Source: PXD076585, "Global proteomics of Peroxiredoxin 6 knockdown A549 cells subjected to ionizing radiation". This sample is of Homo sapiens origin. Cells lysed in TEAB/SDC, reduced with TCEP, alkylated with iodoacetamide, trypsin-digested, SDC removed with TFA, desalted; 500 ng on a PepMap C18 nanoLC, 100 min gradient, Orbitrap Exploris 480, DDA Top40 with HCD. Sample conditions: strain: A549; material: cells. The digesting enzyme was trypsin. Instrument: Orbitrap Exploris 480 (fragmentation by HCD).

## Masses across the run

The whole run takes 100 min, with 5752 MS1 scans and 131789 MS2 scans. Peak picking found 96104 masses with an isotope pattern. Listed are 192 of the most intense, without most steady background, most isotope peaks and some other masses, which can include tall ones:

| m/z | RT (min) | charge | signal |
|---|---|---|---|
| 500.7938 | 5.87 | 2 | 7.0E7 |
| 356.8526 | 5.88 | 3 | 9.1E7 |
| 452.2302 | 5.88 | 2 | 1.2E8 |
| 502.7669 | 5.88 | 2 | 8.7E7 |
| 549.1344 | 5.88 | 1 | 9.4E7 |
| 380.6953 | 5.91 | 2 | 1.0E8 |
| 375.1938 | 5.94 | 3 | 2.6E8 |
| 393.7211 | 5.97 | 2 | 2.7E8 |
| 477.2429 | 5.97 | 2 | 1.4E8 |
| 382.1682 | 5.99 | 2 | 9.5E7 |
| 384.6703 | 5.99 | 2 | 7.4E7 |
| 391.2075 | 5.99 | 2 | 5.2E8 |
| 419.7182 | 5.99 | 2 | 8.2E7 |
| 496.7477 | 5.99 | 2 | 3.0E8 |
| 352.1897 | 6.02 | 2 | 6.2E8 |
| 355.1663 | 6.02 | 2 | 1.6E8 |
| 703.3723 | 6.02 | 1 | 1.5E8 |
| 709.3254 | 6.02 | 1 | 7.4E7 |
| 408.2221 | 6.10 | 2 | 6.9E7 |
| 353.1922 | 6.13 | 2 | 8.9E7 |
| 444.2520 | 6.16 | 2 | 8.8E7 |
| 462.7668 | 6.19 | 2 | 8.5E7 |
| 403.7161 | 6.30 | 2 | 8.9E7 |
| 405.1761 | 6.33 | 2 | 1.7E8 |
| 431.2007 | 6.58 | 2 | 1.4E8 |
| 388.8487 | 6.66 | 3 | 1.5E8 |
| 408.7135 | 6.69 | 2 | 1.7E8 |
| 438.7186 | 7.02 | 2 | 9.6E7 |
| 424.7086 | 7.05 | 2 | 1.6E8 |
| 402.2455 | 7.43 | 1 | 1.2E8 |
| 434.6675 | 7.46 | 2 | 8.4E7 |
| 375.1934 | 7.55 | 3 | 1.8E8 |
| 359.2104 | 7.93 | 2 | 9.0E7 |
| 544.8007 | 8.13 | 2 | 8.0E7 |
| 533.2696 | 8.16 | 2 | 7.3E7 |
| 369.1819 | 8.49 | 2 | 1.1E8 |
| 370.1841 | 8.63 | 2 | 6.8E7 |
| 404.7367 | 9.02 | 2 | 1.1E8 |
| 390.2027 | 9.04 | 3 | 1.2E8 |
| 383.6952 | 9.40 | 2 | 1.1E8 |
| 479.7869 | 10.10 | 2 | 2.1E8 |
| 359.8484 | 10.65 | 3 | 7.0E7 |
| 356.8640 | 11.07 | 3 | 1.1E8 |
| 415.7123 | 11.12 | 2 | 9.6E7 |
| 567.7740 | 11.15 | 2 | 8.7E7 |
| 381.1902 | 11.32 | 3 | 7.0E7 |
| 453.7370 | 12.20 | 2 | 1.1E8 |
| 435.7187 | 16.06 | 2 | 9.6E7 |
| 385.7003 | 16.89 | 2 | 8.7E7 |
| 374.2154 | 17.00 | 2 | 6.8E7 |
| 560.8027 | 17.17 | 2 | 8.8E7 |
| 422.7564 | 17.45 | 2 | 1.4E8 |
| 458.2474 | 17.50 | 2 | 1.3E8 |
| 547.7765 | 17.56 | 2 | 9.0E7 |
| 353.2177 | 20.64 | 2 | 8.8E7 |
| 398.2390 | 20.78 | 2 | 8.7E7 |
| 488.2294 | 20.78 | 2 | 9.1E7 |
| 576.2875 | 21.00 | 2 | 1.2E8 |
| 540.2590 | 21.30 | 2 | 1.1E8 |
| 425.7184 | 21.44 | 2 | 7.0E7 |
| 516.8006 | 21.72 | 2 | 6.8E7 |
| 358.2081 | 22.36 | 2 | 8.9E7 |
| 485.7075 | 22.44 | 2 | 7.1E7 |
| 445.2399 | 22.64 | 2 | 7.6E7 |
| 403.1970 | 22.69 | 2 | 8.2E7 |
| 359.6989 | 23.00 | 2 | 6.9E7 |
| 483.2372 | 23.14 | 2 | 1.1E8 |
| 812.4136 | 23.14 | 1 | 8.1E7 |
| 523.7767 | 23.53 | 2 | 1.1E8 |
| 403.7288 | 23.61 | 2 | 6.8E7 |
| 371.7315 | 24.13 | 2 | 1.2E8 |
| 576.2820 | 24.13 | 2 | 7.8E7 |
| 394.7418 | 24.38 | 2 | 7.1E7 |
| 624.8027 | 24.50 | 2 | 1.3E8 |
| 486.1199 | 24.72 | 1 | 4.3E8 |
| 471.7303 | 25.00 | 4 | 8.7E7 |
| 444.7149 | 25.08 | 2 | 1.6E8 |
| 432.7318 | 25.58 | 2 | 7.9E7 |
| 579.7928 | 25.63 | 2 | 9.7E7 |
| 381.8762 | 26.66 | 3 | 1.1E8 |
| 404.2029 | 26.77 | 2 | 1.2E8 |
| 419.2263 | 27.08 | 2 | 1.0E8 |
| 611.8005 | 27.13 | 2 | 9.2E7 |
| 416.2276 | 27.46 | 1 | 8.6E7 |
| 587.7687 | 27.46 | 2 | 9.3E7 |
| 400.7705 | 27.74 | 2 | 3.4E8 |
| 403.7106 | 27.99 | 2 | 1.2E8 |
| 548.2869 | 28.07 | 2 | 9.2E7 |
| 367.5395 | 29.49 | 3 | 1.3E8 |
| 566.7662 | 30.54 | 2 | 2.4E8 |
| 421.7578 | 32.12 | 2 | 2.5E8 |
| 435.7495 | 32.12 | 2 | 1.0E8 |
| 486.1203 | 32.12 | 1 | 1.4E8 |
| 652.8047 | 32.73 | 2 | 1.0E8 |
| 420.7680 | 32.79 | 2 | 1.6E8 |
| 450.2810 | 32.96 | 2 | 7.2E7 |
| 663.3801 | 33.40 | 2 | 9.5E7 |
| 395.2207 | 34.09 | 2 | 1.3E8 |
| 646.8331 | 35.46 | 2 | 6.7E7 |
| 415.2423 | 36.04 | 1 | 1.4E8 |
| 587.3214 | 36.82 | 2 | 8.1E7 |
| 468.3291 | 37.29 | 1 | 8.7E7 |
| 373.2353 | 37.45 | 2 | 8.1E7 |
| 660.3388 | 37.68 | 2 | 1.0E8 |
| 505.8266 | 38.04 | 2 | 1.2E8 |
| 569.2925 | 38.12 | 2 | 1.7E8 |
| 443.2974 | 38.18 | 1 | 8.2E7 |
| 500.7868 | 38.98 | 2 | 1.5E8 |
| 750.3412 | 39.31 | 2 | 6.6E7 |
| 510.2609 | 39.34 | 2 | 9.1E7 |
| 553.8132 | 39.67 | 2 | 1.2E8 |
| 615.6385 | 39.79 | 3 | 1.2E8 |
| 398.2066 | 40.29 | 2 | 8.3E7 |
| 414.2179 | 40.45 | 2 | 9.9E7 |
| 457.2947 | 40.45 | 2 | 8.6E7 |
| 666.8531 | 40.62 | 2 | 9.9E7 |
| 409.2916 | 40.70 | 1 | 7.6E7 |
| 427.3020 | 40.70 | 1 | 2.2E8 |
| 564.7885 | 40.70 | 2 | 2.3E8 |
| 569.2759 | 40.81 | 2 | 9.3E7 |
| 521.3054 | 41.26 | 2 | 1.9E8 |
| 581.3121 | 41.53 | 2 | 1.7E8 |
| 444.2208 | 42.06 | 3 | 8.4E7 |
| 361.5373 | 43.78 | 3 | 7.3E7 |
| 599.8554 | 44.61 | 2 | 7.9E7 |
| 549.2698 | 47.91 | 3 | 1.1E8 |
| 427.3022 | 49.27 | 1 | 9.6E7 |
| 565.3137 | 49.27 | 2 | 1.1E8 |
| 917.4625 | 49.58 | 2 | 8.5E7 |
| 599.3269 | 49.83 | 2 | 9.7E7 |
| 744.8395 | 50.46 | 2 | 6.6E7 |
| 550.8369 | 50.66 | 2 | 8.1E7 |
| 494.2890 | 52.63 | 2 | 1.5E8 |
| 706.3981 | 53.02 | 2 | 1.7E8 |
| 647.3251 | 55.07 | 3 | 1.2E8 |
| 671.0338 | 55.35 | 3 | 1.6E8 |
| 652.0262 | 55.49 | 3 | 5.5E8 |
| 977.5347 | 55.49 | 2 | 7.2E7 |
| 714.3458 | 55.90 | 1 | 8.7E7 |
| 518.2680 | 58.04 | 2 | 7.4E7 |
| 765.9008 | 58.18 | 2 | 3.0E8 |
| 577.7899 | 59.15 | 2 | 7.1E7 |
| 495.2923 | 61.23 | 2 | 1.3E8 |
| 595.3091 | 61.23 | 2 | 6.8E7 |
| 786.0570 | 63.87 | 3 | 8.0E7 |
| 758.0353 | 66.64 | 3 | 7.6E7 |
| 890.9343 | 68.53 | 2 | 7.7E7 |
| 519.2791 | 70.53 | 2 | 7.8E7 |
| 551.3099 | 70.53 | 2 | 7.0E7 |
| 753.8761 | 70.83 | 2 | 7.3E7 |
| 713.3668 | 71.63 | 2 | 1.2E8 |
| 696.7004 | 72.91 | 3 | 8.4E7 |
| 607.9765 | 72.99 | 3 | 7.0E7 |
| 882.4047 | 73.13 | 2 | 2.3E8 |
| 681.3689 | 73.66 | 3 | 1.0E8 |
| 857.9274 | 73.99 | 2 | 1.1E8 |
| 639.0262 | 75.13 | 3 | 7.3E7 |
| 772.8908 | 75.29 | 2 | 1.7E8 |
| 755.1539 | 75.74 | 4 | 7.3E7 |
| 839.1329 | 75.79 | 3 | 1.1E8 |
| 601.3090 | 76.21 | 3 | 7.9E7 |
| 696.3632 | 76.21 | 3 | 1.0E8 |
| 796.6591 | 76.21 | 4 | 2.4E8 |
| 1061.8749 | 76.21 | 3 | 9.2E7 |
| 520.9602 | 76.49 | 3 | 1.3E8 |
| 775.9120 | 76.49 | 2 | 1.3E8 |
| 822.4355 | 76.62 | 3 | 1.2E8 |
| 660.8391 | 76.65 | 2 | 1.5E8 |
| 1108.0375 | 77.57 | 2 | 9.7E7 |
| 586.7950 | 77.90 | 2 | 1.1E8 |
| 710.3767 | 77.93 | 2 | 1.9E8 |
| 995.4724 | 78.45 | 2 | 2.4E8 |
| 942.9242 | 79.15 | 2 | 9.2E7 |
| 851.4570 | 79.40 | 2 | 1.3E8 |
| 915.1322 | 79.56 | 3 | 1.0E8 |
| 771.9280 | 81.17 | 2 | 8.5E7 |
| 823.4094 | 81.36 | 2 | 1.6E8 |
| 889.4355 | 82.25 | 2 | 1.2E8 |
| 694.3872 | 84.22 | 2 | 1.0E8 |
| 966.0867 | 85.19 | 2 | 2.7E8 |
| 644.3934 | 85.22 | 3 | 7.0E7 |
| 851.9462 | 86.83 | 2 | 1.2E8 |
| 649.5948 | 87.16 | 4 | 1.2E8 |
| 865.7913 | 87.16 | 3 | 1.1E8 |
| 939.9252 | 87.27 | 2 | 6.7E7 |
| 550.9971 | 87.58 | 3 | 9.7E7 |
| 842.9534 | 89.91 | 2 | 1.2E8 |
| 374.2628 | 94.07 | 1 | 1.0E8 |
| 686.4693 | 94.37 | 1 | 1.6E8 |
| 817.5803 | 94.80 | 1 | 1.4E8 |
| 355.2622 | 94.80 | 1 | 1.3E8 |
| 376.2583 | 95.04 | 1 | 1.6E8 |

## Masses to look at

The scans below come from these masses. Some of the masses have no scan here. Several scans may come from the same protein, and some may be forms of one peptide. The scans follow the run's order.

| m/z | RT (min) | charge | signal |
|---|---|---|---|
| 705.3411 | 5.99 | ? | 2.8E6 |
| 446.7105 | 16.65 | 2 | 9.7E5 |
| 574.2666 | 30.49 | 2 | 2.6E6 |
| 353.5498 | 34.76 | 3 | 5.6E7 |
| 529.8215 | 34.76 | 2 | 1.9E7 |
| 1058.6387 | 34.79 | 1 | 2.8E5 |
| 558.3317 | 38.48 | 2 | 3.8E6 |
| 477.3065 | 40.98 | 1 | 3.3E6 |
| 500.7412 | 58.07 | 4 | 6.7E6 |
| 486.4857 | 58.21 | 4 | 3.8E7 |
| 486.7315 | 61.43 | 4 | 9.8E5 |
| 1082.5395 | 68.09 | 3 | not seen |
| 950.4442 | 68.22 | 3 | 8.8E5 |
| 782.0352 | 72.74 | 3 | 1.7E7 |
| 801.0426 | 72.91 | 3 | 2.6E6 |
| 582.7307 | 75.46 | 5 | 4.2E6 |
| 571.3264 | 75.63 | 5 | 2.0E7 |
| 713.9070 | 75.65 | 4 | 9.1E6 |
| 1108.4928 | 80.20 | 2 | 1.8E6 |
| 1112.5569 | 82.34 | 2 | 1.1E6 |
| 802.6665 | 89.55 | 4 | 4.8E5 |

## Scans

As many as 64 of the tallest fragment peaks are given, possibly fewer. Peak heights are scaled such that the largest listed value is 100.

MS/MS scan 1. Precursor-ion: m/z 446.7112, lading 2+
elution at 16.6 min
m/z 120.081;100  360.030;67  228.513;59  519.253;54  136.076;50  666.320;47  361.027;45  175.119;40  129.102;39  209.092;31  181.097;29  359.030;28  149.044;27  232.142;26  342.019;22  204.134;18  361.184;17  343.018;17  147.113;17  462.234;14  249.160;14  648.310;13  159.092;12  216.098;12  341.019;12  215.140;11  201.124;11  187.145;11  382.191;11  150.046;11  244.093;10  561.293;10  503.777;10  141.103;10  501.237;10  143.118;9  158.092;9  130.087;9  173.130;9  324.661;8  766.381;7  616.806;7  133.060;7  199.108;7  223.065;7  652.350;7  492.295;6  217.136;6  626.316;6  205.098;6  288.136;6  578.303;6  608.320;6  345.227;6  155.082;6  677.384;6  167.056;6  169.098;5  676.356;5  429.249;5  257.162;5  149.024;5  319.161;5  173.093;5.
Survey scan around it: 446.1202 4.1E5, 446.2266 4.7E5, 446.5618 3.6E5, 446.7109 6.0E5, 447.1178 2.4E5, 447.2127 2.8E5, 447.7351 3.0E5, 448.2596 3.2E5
Possible identities:
1) EPFGTEGR: 99%
From: Glucose-6-phosphate 1-dehydrogenase (G6PD, P11413)
Ions assigned: immonium F 120.081, y5+ 519.253, y6+ 666.320, y1+ 175.119, b2-H2O+ 209.092, y2+ 232.142, y3+ 361.184, y4+ 462.234, y6-H2O+ 648.310, y7++ 382.191, y5-H2O+ 501.237, y1-NH3+ 158.092, y6-H2O++ 324.661, a2+ 199.108

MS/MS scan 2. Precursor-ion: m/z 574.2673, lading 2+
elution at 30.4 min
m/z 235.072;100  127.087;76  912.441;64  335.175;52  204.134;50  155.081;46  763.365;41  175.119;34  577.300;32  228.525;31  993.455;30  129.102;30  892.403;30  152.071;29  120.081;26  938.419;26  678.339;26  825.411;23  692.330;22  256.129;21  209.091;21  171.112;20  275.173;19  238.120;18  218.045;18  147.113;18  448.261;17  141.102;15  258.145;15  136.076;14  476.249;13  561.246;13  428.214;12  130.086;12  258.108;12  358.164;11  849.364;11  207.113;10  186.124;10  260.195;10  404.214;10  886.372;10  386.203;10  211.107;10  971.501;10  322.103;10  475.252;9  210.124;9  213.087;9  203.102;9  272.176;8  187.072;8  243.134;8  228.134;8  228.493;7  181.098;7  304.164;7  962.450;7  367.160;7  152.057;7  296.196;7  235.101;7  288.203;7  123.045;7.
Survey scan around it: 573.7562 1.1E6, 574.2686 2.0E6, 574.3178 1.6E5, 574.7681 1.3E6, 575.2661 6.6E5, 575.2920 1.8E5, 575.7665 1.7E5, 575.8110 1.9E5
Possible identities:
1) GPTEADELM[Carbamidomethyl]K: 70%
From: Glucose-6-phosphate 1-dehydrogenase (G6PD, P11413), if the peptide is right
Ions assigned: a2+ 127.087, y2+ 335.175, b2+ 155.081, y6+ 763.365, y4+ 577.300, y8+ 993.455, y1-H2O+ 129.102, y7+ 892.403, y5+ 692.330, b3+ 256.129, b3-H2O+ 238.120, y1+ 147.113, y3+ 448.261, y1-NH3+ 130.086, a3+ 228.134, b4-H2O+ 367.160

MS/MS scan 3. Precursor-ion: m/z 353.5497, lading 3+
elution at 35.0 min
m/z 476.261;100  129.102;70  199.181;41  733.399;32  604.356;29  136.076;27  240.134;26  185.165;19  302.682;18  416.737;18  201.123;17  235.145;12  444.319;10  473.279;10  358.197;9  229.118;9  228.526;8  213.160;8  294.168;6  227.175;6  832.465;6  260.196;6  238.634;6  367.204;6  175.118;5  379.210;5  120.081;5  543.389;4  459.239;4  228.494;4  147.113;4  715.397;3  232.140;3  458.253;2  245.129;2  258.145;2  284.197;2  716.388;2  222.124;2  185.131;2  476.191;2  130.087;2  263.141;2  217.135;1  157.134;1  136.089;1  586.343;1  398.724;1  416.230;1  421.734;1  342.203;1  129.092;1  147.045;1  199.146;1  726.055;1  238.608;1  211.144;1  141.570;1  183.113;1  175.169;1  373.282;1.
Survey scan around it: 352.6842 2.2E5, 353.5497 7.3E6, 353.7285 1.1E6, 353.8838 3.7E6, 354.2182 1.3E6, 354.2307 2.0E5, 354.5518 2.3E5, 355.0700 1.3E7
Possible identities:
1) IIVEKPFGR: 99%
From: Glucose-6-phosphate 1-dehydrogenase (G6PD, P11413)
Ions assigned: y4+ 476.261, a2+ 199.181, y6+ 733.399, y5+ 604.356, internal EK-H2O 240.134, internal IV-CO 185.165, y5++ 302.682, y7++ 416.737, internal VE-CO 201.123, y8++ 473.279, y6-H2O++ 358.197, internal VE 229.118, internal IV 213.160, y5-NH3++ 294.168, b2+ 227.175, y7+ 832.465, y4++ 238.634, y6++ 367.204, y1+ 175.118, y3+ 379.210, immonium F 120.081, y4-NH3+ 459.239, y2+ 232.140, y4-H2O+ 458.253, internal PF 245.129, internal EK 258.145, internal PF-CO 217.135, internal IVE 342.203

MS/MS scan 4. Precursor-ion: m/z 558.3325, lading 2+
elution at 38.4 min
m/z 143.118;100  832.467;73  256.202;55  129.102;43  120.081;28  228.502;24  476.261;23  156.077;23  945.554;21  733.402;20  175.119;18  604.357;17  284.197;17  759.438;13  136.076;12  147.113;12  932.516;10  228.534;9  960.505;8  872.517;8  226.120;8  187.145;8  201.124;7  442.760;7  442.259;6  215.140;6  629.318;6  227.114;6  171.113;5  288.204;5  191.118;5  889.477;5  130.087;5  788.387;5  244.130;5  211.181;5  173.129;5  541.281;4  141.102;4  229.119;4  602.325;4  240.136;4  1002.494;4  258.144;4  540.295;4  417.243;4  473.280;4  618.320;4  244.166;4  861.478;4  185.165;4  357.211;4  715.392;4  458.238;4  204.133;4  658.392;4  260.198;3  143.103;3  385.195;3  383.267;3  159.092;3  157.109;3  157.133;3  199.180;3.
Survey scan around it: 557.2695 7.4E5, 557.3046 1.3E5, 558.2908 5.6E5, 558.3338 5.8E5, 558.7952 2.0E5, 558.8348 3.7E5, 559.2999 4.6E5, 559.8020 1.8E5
Relative to scan 3, this peptide measures about 57.02 Da heavier. Recurring here: that scan's y1+, y4+, y5+, y6+, y7+ and y8++. Moved by the same mass: scan 3's b2+ to 284.197.
Possible identities:
1) [Carbamidomethyl]-IIVEKPFGR: 75%
From: Glucose-6-phosphate 1-dehydrogenase (G6PD, P11413), if the peptide is right
Ions assigned: a1+ 143.118, y7+ 832.467, a2+ 256.202, immonium F 120.081, y4+ 476.261, y8+ 945.554, y6+ 733.402, y1+ 175.119, y5+ 604.357, b2+ 284.197, internal VE-CO 201.124, b1+ 171.113, internal VE 229.119, internal EK-H2O 240.136, internal EK 258.144, y8++ 473.280, internal VEK 357.211, y6-H2O+ 715.392, b3+ 383.267, y1-H2O+ 157.109

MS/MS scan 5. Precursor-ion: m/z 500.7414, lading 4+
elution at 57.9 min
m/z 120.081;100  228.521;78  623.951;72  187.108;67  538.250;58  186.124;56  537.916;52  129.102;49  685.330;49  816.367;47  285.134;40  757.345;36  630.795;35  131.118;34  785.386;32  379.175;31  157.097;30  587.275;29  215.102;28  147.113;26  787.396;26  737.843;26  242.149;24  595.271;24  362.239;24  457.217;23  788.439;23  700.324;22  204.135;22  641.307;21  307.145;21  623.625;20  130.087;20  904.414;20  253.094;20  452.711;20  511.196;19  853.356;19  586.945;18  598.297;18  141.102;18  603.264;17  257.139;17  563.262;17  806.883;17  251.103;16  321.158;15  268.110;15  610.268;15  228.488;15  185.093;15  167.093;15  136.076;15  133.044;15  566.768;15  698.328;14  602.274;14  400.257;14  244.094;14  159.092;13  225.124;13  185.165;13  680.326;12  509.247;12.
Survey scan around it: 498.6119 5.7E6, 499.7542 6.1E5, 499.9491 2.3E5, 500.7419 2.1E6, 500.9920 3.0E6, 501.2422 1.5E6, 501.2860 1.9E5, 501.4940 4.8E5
Possible identities:
1) LQFHDVAGDIFH[Carbamidomethyl]QQC[Carbamidomethyl]K: 70%
From: Glucose-6-phosphate 1-dehydrogenase (G6PD, P11413), if the peptide is right
Ions assigned: immonium F 120.081, y13+++ isotope 538.250, y13+++ 537.916, y1-H2O+ 129.102, y5+ 757.345, y10++ 630.795, y5++ 379.175, y14+++ isotope 587.275, y1+ 147.113, y12++ 737.843, b2+ 242.149, y9++ 595.271, b5+ 641.307, y2+ 307.145, y1-NH3+ 130.087, y6+ 904.414, y6++ 452.711, y14+++ 586.945, y4+ 563.262, b5++ 321.158, immonium C(cam) 133.044, y8++ 566.768, internal AGD 244.094, b2-NH3+ 225.124, y11++ 680.326, y7++ 509.247

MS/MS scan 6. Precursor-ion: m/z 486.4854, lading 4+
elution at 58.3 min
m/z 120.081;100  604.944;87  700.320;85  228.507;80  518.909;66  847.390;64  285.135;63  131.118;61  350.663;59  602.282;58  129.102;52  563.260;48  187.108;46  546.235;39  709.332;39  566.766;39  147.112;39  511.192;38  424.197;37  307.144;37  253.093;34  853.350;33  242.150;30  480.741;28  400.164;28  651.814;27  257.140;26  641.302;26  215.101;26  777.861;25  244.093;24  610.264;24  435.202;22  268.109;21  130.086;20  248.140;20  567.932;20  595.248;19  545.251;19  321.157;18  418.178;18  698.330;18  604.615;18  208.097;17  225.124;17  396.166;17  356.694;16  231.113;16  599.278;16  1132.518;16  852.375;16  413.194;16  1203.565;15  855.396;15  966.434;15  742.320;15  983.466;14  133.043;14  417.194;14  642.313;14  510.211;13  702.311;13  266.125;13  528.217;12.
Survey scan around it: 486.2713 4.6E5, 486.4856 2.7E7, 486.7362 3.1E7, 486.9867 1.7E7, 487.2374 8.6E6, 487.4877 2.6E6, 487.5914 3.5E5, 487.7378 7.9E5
Possible identities:
1) LQFHDVAGDIFHQQC[Carbamidomethyl]K: 99%
From: Glucose-6-phosphate 1-dehydrogenase (G6PD, P11413)
Ions assigned: immonium F 120.081, y5+ 700.320, y13+++ 518.909, y6+ 847.390, internal FH 285.135, y5++ 350.663, y10++ 602.282, y1-H2O+ 129.102, y4+ 563.260, internal DV-CO 187.108, y4-NH3+ 546.235, y12++ 709.332, y9++ 566.766, y1+ 147.112, y6++ 424.197, y2+ 307.144, internal HD 253.093, b2+ 242.150, y7++ 480.741, internal FHD 400.164, y11++ 651.814, internal FH-CO 257.140, b5+ 641.302, internal DV 215.101, y13++ 777.861, internal AGD 244.093, y3+ 435.202, y1-NH3+ 130.086, y14+++ 567.932, y4-H2O+ 545.251, b5++ 321.157, y3-NH3+ 418.178, b2-NH3+ 225.124, y9+ 1132.518, internal QFH 413.194, y10+ 1203.565, b9-NH3+ 966.434, b9+ 983.466, immonium C(cam) 133.043, y3-H2O+ 417.194, internal HQ 266.125, internal QFHD 528.217

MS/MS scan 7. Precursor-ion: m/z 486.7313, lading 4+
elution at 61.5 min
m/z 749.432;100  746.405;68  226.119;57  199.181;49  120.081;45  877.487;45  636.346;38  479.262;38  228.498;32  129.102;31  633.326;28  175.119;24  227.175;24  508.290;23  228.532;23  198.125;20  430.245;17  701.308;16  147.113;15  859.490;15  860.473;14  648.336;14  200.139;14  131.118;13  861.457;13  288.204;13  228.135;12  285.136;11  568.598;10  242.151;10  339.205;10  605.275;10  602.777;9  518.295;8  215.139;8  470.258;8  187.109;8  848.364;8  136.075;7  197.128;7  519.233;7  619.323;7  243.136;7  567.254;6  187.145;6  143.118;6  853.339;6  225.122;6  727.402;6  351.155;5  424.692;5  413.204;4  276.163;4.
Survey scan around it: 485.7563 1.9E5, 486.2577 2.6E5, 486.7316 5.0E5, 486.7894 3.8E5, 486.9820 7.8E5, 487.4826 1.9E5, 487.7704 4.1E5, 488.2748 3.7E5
Compared with scan 6, the neutral mass is about 0.98 Da heavier. The peaks in common include scan 6's b2+ and y1+. Shifted by that mass, divided by the ion's charge: that scan's y5+ to 701.308, y5++ to 351.155, y6++ to 424.692, y9++ to 567.254, y10++ to 602.777.
Possible identities:
1) LQFHDVAGDIFHQ[Deamidated]QC[Carbamidomethyl]K: 55%
2) LQFHDVAGDIFHQQ[Deamidated]C[Carbamidomethyl]K: 35%
The peaks do not settle the modification site.
From: Glucose-6-phosphate 1-dehydrogenase (G6PD, P11413)
Ions assigned, assuming the first: immonium F 120.081, y1-H2O+ 129.102, y5+ 701.308, y1+ 147.113, b2+ 242.151, y10++ 602.777, y13+++ 519.233, y9++ 567.254, b2-NH3+ 225.122, y5++ 351.155, y6++ 424.692

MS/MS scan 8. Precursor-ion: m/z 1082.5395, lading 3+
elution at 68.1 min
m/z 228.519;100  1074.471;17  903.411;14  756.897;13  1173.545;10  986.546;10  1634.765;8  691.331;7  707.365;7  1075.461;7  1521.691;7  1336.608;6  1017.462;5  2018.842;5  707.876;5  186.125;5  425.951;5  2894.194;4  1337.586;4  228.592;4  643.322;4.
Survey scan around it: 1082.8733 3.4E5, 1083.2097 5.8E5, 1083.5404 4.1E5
Possible identities:
1) [Carbamidomethyl]-VLKC[Carbamidomethyl]ISEVQANNVVLGQYVGNPDGEGEATK: 20%
2) VLK[Carbamidomethyl]C[Carbamidomethyl]ISEVQANNVVLGQYVGNPDGEGEATK: 15%
3) VLKC[Carbamidomethyl]ISE[Carbamidomethyl]VQANNVVLGQYVGNPDGEGEATK: 5%
The peaks do not settle the modification site.
From: Glucose-6-phosphate 1-dehydrogenase (G6PD, P11413), if the peptide is right
Ions assigned, assuming the first: y11+ 1074.471, y9+ 903.411, b13++ 756.897, y12+ 1173.545, b8+ 986.546, y16+ 1634.765, y7+ 691.331, b12++ 707.365, y15+ 1521.691, y13+ 1336.608, y10+ 1017.462

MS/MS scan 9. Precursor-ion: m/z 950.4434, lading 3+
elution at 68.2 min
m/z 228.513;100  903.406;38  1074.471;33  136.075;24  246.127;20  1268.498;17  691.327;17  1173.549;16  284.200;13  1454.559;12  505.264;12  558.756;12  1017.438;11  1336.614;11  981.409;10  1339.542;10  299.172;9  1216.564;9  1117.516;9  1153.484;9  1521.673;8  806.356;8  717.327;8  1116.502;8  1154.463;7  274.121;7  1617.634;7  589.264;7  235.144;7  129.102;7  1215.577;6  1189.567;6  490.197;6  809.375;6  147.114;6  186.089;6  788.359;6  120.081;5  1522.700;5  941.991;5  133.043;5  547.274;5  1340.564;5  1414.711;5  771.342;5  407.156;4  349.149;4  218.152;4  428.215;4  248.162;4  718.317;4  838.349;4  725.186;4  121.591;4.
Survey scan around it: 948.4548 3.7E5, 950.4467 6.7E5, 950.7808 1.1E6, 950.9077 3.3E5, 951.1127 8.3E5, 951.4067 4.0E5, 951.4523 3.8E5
Possible identities:
1) C[Carbamidomethyl]ISEVQAN[Deamidated]NVVLGQYVGNPDGEGEATK: 50%
2) C[Carbamidomethyl]ISEVQANN[Deamidated]VVLGQYVGNPDGEGEATK: 45%
The peaks do not settle the modification site.
From: Glucose-6-phosphate 1-dehydrogenase (G6PD, P11413)
Ions assigned, assuming the first: b8+ 903.406, y11+ 1074.471, immonium Y 136.075, a2+ 246.127, y7+ 691.327, y12+ 1173.549, y5+ 505.264, b9+ 1017.438, y13+ 1336.614, internal VQA 299.172, y15+ 1521.673, y8+ 806.356, b6+ 717.327, b10+ 1116.502, b2+ 274.121, b5+ 589.264, y1-H2O+ 129.102, b11+ 1215.577, b4+ 490.197, y16-NH3++ 809.375, y1+ 147.114, internal GQ 186.089, b7+ 788.359, a1+ 133.043, b7-NH3+ 771.342, internal GQY 349.149, internal EVQA 428.215, y2+ 248.162

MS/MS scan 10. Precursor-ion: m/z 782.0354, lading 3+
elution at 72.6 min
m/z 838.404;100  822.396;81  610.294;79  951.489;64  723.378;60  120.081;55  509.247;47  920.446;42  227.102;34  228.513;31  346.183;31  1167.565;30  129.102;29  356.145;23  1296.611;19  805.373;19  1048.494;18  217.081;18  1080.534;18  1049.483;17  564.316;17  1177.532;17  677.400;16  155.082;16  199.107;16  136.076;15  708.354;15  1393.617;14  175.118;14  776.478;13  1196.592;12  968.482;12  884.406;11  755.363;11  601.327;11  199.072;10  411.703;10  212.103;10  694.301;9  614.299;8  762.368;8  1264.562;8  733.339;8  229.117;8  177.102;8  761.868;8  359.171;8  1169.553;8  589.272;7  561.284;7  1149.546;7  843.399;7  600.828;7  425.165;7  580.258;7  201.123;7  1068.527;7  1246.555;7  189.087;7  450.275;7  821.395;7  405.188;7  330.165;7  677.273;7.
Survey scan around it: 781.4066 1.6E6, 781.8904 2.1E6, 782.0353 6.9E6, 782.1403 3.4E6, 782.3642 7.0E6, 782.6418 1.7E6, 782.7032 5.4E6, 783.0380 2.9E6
Possible identities:
1) KPGMFFNPEESELDLTYGNR: 99%
From: Glucose-6-phosphate 1-dehydrogenase (G6PD, P11413)
Ions assigned: y7+ 838.404, b7+ 822.396, y5+ 610.294, y8+ 951.489, y6+ 723.378, immonium F 120.081, y4+ 509.247, internal PE 227.102, y3+ 346.183, y10+ 1167.565, internal PEE 356.145, y11+ 1296.611, b7-NH3+ 805.373, b9+ 1048.494, internal ES 217.081, y9+ 1080.534, b10+ 1177.532, internal PG 155.082, internal PE-CO 199.107, immonium Y 136.076, b6+ 708.354, b12+ 1393.617, y1+ 175.118, internal ES-H2O 199.072, b7++ 411.703, internal NP 212.103, internal PGMFFN 694.301, b11+ 1264.562, internal LD 229.117, internal FNP 359.171, b10++ 589.272, b5+ 561.284, y10-H2O+ 1149.546, internal PGMFF 580.258, internal LD-CO 201.123, b11-H2O+ 1246.555, internal ES-CO 189.087, internal SEL 330.165

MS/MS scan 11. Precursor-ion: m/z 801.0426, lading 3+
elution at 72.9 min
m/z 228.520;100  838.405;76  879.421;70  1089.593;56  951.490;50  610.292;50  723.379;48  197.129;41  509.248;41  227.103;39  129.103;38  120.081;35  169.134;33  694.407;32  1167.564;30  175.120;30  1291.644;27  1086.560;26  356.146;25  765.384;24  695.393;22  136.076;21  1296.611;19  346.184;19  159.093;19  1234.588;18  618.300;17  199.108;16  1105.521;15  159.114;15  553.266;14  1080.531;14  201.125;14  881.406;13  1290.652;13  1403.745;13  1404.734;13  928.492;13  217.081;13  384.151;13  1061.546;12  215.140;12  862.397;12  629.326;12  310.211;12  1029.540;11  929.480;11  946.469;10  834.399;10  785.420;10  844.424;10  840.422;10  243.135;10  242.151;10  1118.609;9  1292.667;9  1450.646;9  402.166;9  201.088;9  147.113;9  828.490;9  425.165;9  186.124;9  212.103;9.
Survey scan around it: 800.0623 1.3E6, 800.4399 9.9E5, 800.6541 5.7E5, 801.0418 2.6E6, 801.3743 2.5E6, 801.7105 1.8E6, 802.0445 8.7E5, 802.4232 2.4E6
Possible identities:
1) K[Carbamidomethyl]PGMFFNPEESELDLTYGNR: 35%
2) KPGM[Carbamidomethyl]FFNPEESELDLTYGNR: 30%
3) [Carbamidomethyl]-KPGMFFNPEESELDLTYGNR: 15%
The peaks do not settle the modification site.
From: Glucose-6-phosphate 1-dehydrogenase (G6PD, P11413)
Ions assigned, assuming the first: y7+ 838.405, b7+ 879.421, y8+ 951.490, y5+ 610.292, y6+ 723.379, internal LT-H2O 197.129, y4+ 509.248, internal PE 227.103, immonium F 120.081, y10+ 1167.564, y1+ 175.120, internal PEE 356.146, b6+ 765.384, immonium Y 136.076, y11+ 1296.611, y3+ 346.184, b5+ 618.300, internal PE-CO 199.108, b9+ 1105.521, b9++ 553.266, y9+ 1080.531, internal ES 217.081, internal LT 215.140, b7-NH3+ 862.397, internal EL 243.135, b12+ 1450.646, internal NP 212.103

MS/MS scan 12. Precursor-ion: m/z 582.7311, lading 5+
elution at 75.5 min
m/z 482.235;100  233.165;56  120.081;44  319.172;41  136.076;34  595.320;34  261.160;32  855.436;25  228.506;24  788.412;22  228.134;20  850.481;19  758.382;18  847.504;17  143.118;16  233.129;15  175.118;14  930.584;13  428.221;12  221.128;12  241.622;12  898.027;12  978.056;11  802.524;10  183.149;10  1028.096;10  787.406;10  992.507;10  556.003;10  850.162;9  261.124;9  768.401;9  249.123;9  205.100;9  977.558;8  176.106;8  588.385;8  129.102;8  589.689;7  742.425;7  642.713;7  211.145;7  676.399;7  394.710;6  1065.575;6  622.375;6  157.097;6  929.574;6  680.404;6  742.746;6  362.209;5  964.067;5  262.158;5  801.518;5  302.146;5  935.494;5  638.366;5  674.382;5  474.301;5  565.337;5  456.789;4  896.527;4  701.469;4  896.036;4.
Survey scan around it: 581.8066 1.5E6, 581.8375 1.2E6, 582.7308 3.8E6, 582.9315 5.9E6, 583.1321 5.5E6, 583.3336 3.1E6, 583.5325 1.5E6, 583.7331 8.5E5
Possible identities:
1) IFTPLLHQIELEKPK[Carbamidomethyl]PIPYIYGSR: 25%
From: Glucose-6-phosphate 1-dehydrogenase (G6PD, P11413), if the peptide is right
Ions assigned: y4+ 482.235, a2+ 233.165, immonium F 120.081, y3+ 319.172, immonium Y 136.076, y5+ 595.320, b2+ 261.160, y7+ 855.436, y14-H2O++ 850.481, y6+ 758.382, internal PY-CO 233.129, y1+ 175.118, y7++ 428.221, internal FT-CO 221.128, y4++ 241.622, internal PL-CO 183.149, b17++ 1028.096, internal PY 261.124, internal FT 249.123, internal PL 211.145, y9+ 1065.575, b3+ 362.209, y3-NH3+ 302.146, y11++ 674.382

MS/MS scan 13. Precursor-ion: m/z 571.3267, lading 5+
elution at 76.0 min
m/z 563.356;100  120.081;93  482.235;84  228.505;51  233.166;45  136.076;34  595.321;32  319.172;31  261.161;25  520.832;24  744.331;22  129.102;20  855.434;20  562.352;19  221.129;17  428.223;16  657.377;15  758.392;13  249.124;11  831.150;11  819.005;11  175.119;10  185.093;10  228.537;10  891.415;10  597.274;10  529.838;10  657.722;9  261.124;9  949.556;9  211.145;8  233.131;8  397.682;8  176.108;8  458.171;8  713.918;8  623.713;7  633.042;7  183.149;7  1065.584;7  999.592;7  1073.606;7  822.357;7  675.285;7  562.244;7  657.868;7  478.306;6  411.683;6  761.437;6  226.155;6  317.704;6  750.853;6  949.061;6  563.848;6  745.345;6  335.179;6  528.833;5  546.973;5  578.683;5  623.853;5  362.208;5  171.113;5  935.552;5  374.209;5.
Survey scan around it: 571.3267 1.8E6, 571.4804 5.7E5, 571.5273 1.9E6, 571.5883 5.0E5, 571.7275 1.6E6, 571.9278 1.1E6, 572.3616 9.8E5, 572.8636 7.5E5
Possible identities:
1) IFTPLLHQIELEKPKPIPYIYGSR: 90%
From: Glucose-6-phosphate 1-dehydrogenase (G6PD, P11413)
Ions assigned: immonium F 120.081, y4+ 482.235, a2+ 233.166, immonium Y 136.076, y5+ 595.321, y3+ 319.172, b2+ 261.161, y7+ 855.434, internal FT-CO 221.129, y7++ 428.223, y6+ 758.392, internal FT 249.124, y21+++ 831.150, y1+ 175.119, internal PY 261.124, internal PL 211.145, internal PY-CO 233.131, internal PL-CO 183.149, y9+ 1065.584, b17++ 999.592, internal KP 226.155, b3+ 362.208, internal IPY 374.209

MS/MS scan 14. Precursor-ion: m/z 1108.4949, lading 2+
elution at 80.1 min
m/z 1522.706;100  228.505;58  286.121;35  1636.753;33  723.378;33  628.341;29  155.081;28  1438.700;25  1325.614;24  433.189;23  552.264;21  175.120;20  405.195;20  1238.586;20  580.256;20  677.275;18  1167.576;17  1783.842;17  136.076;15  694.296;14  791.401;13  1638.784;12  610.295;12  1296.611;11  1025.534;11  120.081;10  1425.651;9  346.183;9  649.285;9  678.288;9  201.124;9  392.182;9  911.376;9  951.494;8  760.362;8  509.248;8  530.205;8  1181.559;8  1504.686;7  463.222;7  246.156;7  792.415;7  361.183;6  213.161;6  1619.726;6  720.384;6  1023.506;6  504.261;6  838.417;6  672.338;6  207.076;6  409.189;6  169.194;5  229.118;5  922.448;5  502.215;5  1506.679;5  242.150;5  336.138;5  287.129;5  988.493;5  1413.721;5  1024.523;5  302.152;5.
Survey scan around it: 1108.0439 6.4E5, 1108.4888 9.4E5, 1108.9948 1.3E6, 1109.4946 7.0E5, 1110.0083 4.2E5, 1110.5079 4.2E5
Against scan 10, the neutral mass is about 128.11 Da lighter. The peaks in common include that scan's y3+, y4+, y5+, y6+, y7+, y8+, y10+ and y11+. Moved by the same mass: scan 10's b6+ to 580.256 (b5+ here), b7+ to 694.296 (b6+ here).
Possible identities:
1) PGMFFNPEESELDLTYGNR: 99%
From: Glucose-6-phosphate 1-dehydrogenase (G6PD, P11413)
Ions assigned: y13+ 1522.706, b3+ 286.121, y14+ 1636.753, y6+ 723.378, b2+ 155.081, b4+ 433.189, a5+ 552.264, y1+ 175.120, a4+ 405.195, b5+ 580.256, b6-NH3+ 677.275, y10+ 1167.576, y15+ 1783.842, immonium Y 136.076, b6+ 694.296, y5+ 610.295, y11+ 1296.611, immonium F 120.081, y12+ 1425.651, y3+ 346.183, internal LD-CO 201.124, y8+ 951.494, y4+ 509.248, y13-H2O+ 1504.686, y14-NH3+ 1619.726, y7+ 838.417, internal FFN 409.189, internal LD 229.118, internal GMF 336.138

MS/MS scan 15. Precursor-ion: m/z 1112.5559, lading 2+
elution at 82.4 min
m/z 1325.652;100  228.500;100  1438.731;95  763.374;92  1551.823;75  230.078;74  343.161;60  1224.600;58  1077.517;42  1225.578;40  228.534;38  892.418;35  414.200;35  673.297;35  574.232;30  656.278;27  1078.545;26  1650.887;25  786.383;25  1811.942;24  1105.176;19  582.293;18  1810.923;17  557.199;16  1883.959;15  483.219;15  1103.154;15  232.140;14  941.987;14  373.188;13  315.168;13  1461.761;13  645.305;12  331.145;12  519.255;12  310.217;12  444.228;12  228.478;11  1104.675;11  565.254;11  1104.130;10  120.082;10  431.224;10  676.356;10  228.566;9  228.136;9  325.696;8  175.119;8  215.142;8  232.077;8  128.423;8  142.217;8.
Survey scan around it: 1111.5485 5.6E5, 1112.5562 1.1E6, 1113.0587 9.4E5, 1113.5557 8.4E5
Against scan 1, the neutral mass is about 1331.69 Da heavier. Shared peaks include scan 1's y1+, y2+ and y5+.
Possible identities:
1) DNIAC[Carbamidomethyl]VILTFK[Carbamidomethyl]EPFGTEGR: 75%
From: Glucose-6-phosphate 1-dehydrogenase (G6PD, P11413), if the peptide is right
Ions assigned: y11+ 1325.652, y12+ 1438.731, y7+ 763.374, y13+ 1551.823, b2+ 230.078, b3+ 343.161, y10+ 1224.600, y8+ 892.418, b4+ 414.200, b6+ 673.297, b5+ 574.232, b6-NH3+ 656.278, y14+ 1650.887, b7+ 786.383, y15+ 1810.923, b5-NH3+ 557.199, y2+ 232.140, internal C[Carbamidomethyl]VI 373.188, a3+ 315.168, b12+ 1461.761, a6+ 645.305, internal AC[Carbamidomethyl]V 331.145, y5+ 519.255, y4-H2O+ 444.228, immonium F 120.082, internal NI 228.136, y1+ 175.119, internal AC[Carbamidomethyl] 232.077

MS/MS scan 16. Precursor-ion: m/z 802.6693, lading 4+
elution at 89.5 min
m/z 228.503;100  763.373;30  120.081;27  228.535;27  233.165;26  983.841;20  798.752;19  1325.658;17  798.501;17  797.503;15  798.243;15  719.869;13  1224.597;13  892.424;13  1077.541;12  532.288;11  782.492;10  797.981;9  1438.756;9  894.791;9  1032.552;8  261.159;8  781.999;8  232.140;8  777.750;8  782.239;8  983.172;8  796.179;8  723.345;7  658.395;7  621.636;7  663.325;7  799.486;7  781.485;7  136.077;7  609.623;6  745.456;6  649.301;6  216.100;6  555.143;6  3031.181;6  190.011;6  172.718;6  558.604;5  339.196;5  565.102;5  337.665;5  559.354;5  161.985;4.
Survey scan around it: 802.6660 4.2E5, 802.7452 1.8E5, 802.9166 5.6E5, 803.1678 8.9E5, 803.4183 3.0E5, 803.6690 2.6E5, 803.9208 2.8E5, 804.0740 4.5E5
Possible identities:
1) IFGPIWNRDNIAC[Carbamidomethyl]VILTFK[Carbamidomethyl]EPFGTEGR: 40%
From: Glucose-6-phosphate 1-dehydrogenase (G6PD, P11413), if the peptide is right
Ions assigned: y7+ 763.373, immonium F 120.081, a2+ 233.165, y11+ 1325.658, y12++ 719.869, y10+ 1224.597, y8+ 892.424, y9+ 1077.541, y12+ 1438.756, b2+ 261.159, y2+ 232.140, y25+++ 983.172, y11++ 663.325, y6-NH3+ 649.301

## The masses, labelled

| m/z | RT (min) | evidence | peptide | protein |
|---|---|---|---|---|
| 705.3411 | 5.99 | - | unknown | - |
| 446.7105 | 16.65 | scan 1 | EPFGTEGR | G6PD |
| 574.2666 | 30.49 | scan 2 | GPTEADELM[Carbamidomethyl]K (uncertain) | G6PD, if the peptide is right |
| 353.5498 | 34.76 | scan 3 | IIVEKPFGR | G6PD |
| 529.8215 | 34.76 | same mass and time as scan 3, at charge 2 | IIVEKPFGR | G6PD |
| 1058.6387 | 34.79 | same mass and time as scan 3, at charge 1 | IIVEKPFGR | G6PD |
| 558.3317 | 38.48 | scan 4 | [Carbamidomethyl]-IIVEKPFGR (uncertain) | G6PD, if the peptide is right |
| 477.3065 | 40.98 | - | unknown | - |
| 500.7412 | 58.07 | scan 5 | LQFHDVAGDIFH[Carbamidomethyl]QQC[Carbamidomethyl]K (uncertain) | G6PD, if the peptide is right |
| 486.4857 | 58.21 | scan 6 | LQFHDVAGDIFHQQC[Carbamidomethyl]K | G6PD |
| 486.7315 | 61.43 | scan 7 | LQFHDVAGDIFHQ[Deamidated]QC[Carbamidomethyl]K (site uncertain) | G6PD |
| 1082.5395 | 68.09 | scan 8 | [Carbamidomethyl]-VLKC[Carbamidomethyl]ISEVQANNVVLGQYVGNPDGEGEATK (only a guess) | G6PD, if the peptide is right |
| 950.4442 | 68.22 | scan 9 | C[Carbamidomethyl]ISEVQAN[Deamidated]NVVLGQYVGNPDGEGEATK (site uncertain) | G6PD |
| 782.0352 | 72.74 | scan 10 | KPGMFFNPEESELDLTYGNR | G6PD |
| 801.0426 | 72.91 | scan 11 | K[Carbamidomethyl]PGMFFNPEESELDLTYGNR (site uncertain) | G6PD |
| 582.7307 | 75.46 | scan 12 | IFTPLLHQIELEKPK[Carbamidomethyl]PIPYIYGSR (only a guess) | G6PD, if the peptide is right |
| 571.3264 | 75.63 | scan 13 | IFTPLLHQIELEKPKPIPYIYGSR | G6PD |
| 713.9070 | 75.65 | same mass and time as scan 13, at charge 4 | IFTPLLHQIELEKPKPIPYIYGSR | G6PD |
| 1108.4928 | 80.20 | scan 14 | PGMFFNPEESELDLTYGNR | G6PD |
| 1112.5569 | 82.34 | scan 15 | DNIAC[Carbamidomethyl]VILTFK[Carbamidomethyl]EPFGTEGR (uncertain) | G6PD, if the peptide is right |
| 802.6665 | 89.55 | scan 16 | IFGPIWNRDNIAC[Carbamidomethyl]VILTFK[Carbamidomethyl]EPFGTEGR (only a guess) | G6PD, if the peptide is right |

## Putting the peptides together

- Scans 1, 3, 6, 7, 9, 10, 11, 13 and 14: 7 peptides of Glucose-6-phosphate 1-dehydrogenase (G6PD, P11413). These scans cover residues 167-175, 239-246, 294-320, 371-386, 408-427 and 464-487 of its 515 residues. Scans 2, 4, 5, 8, 12, 15 and 16 may belong here too.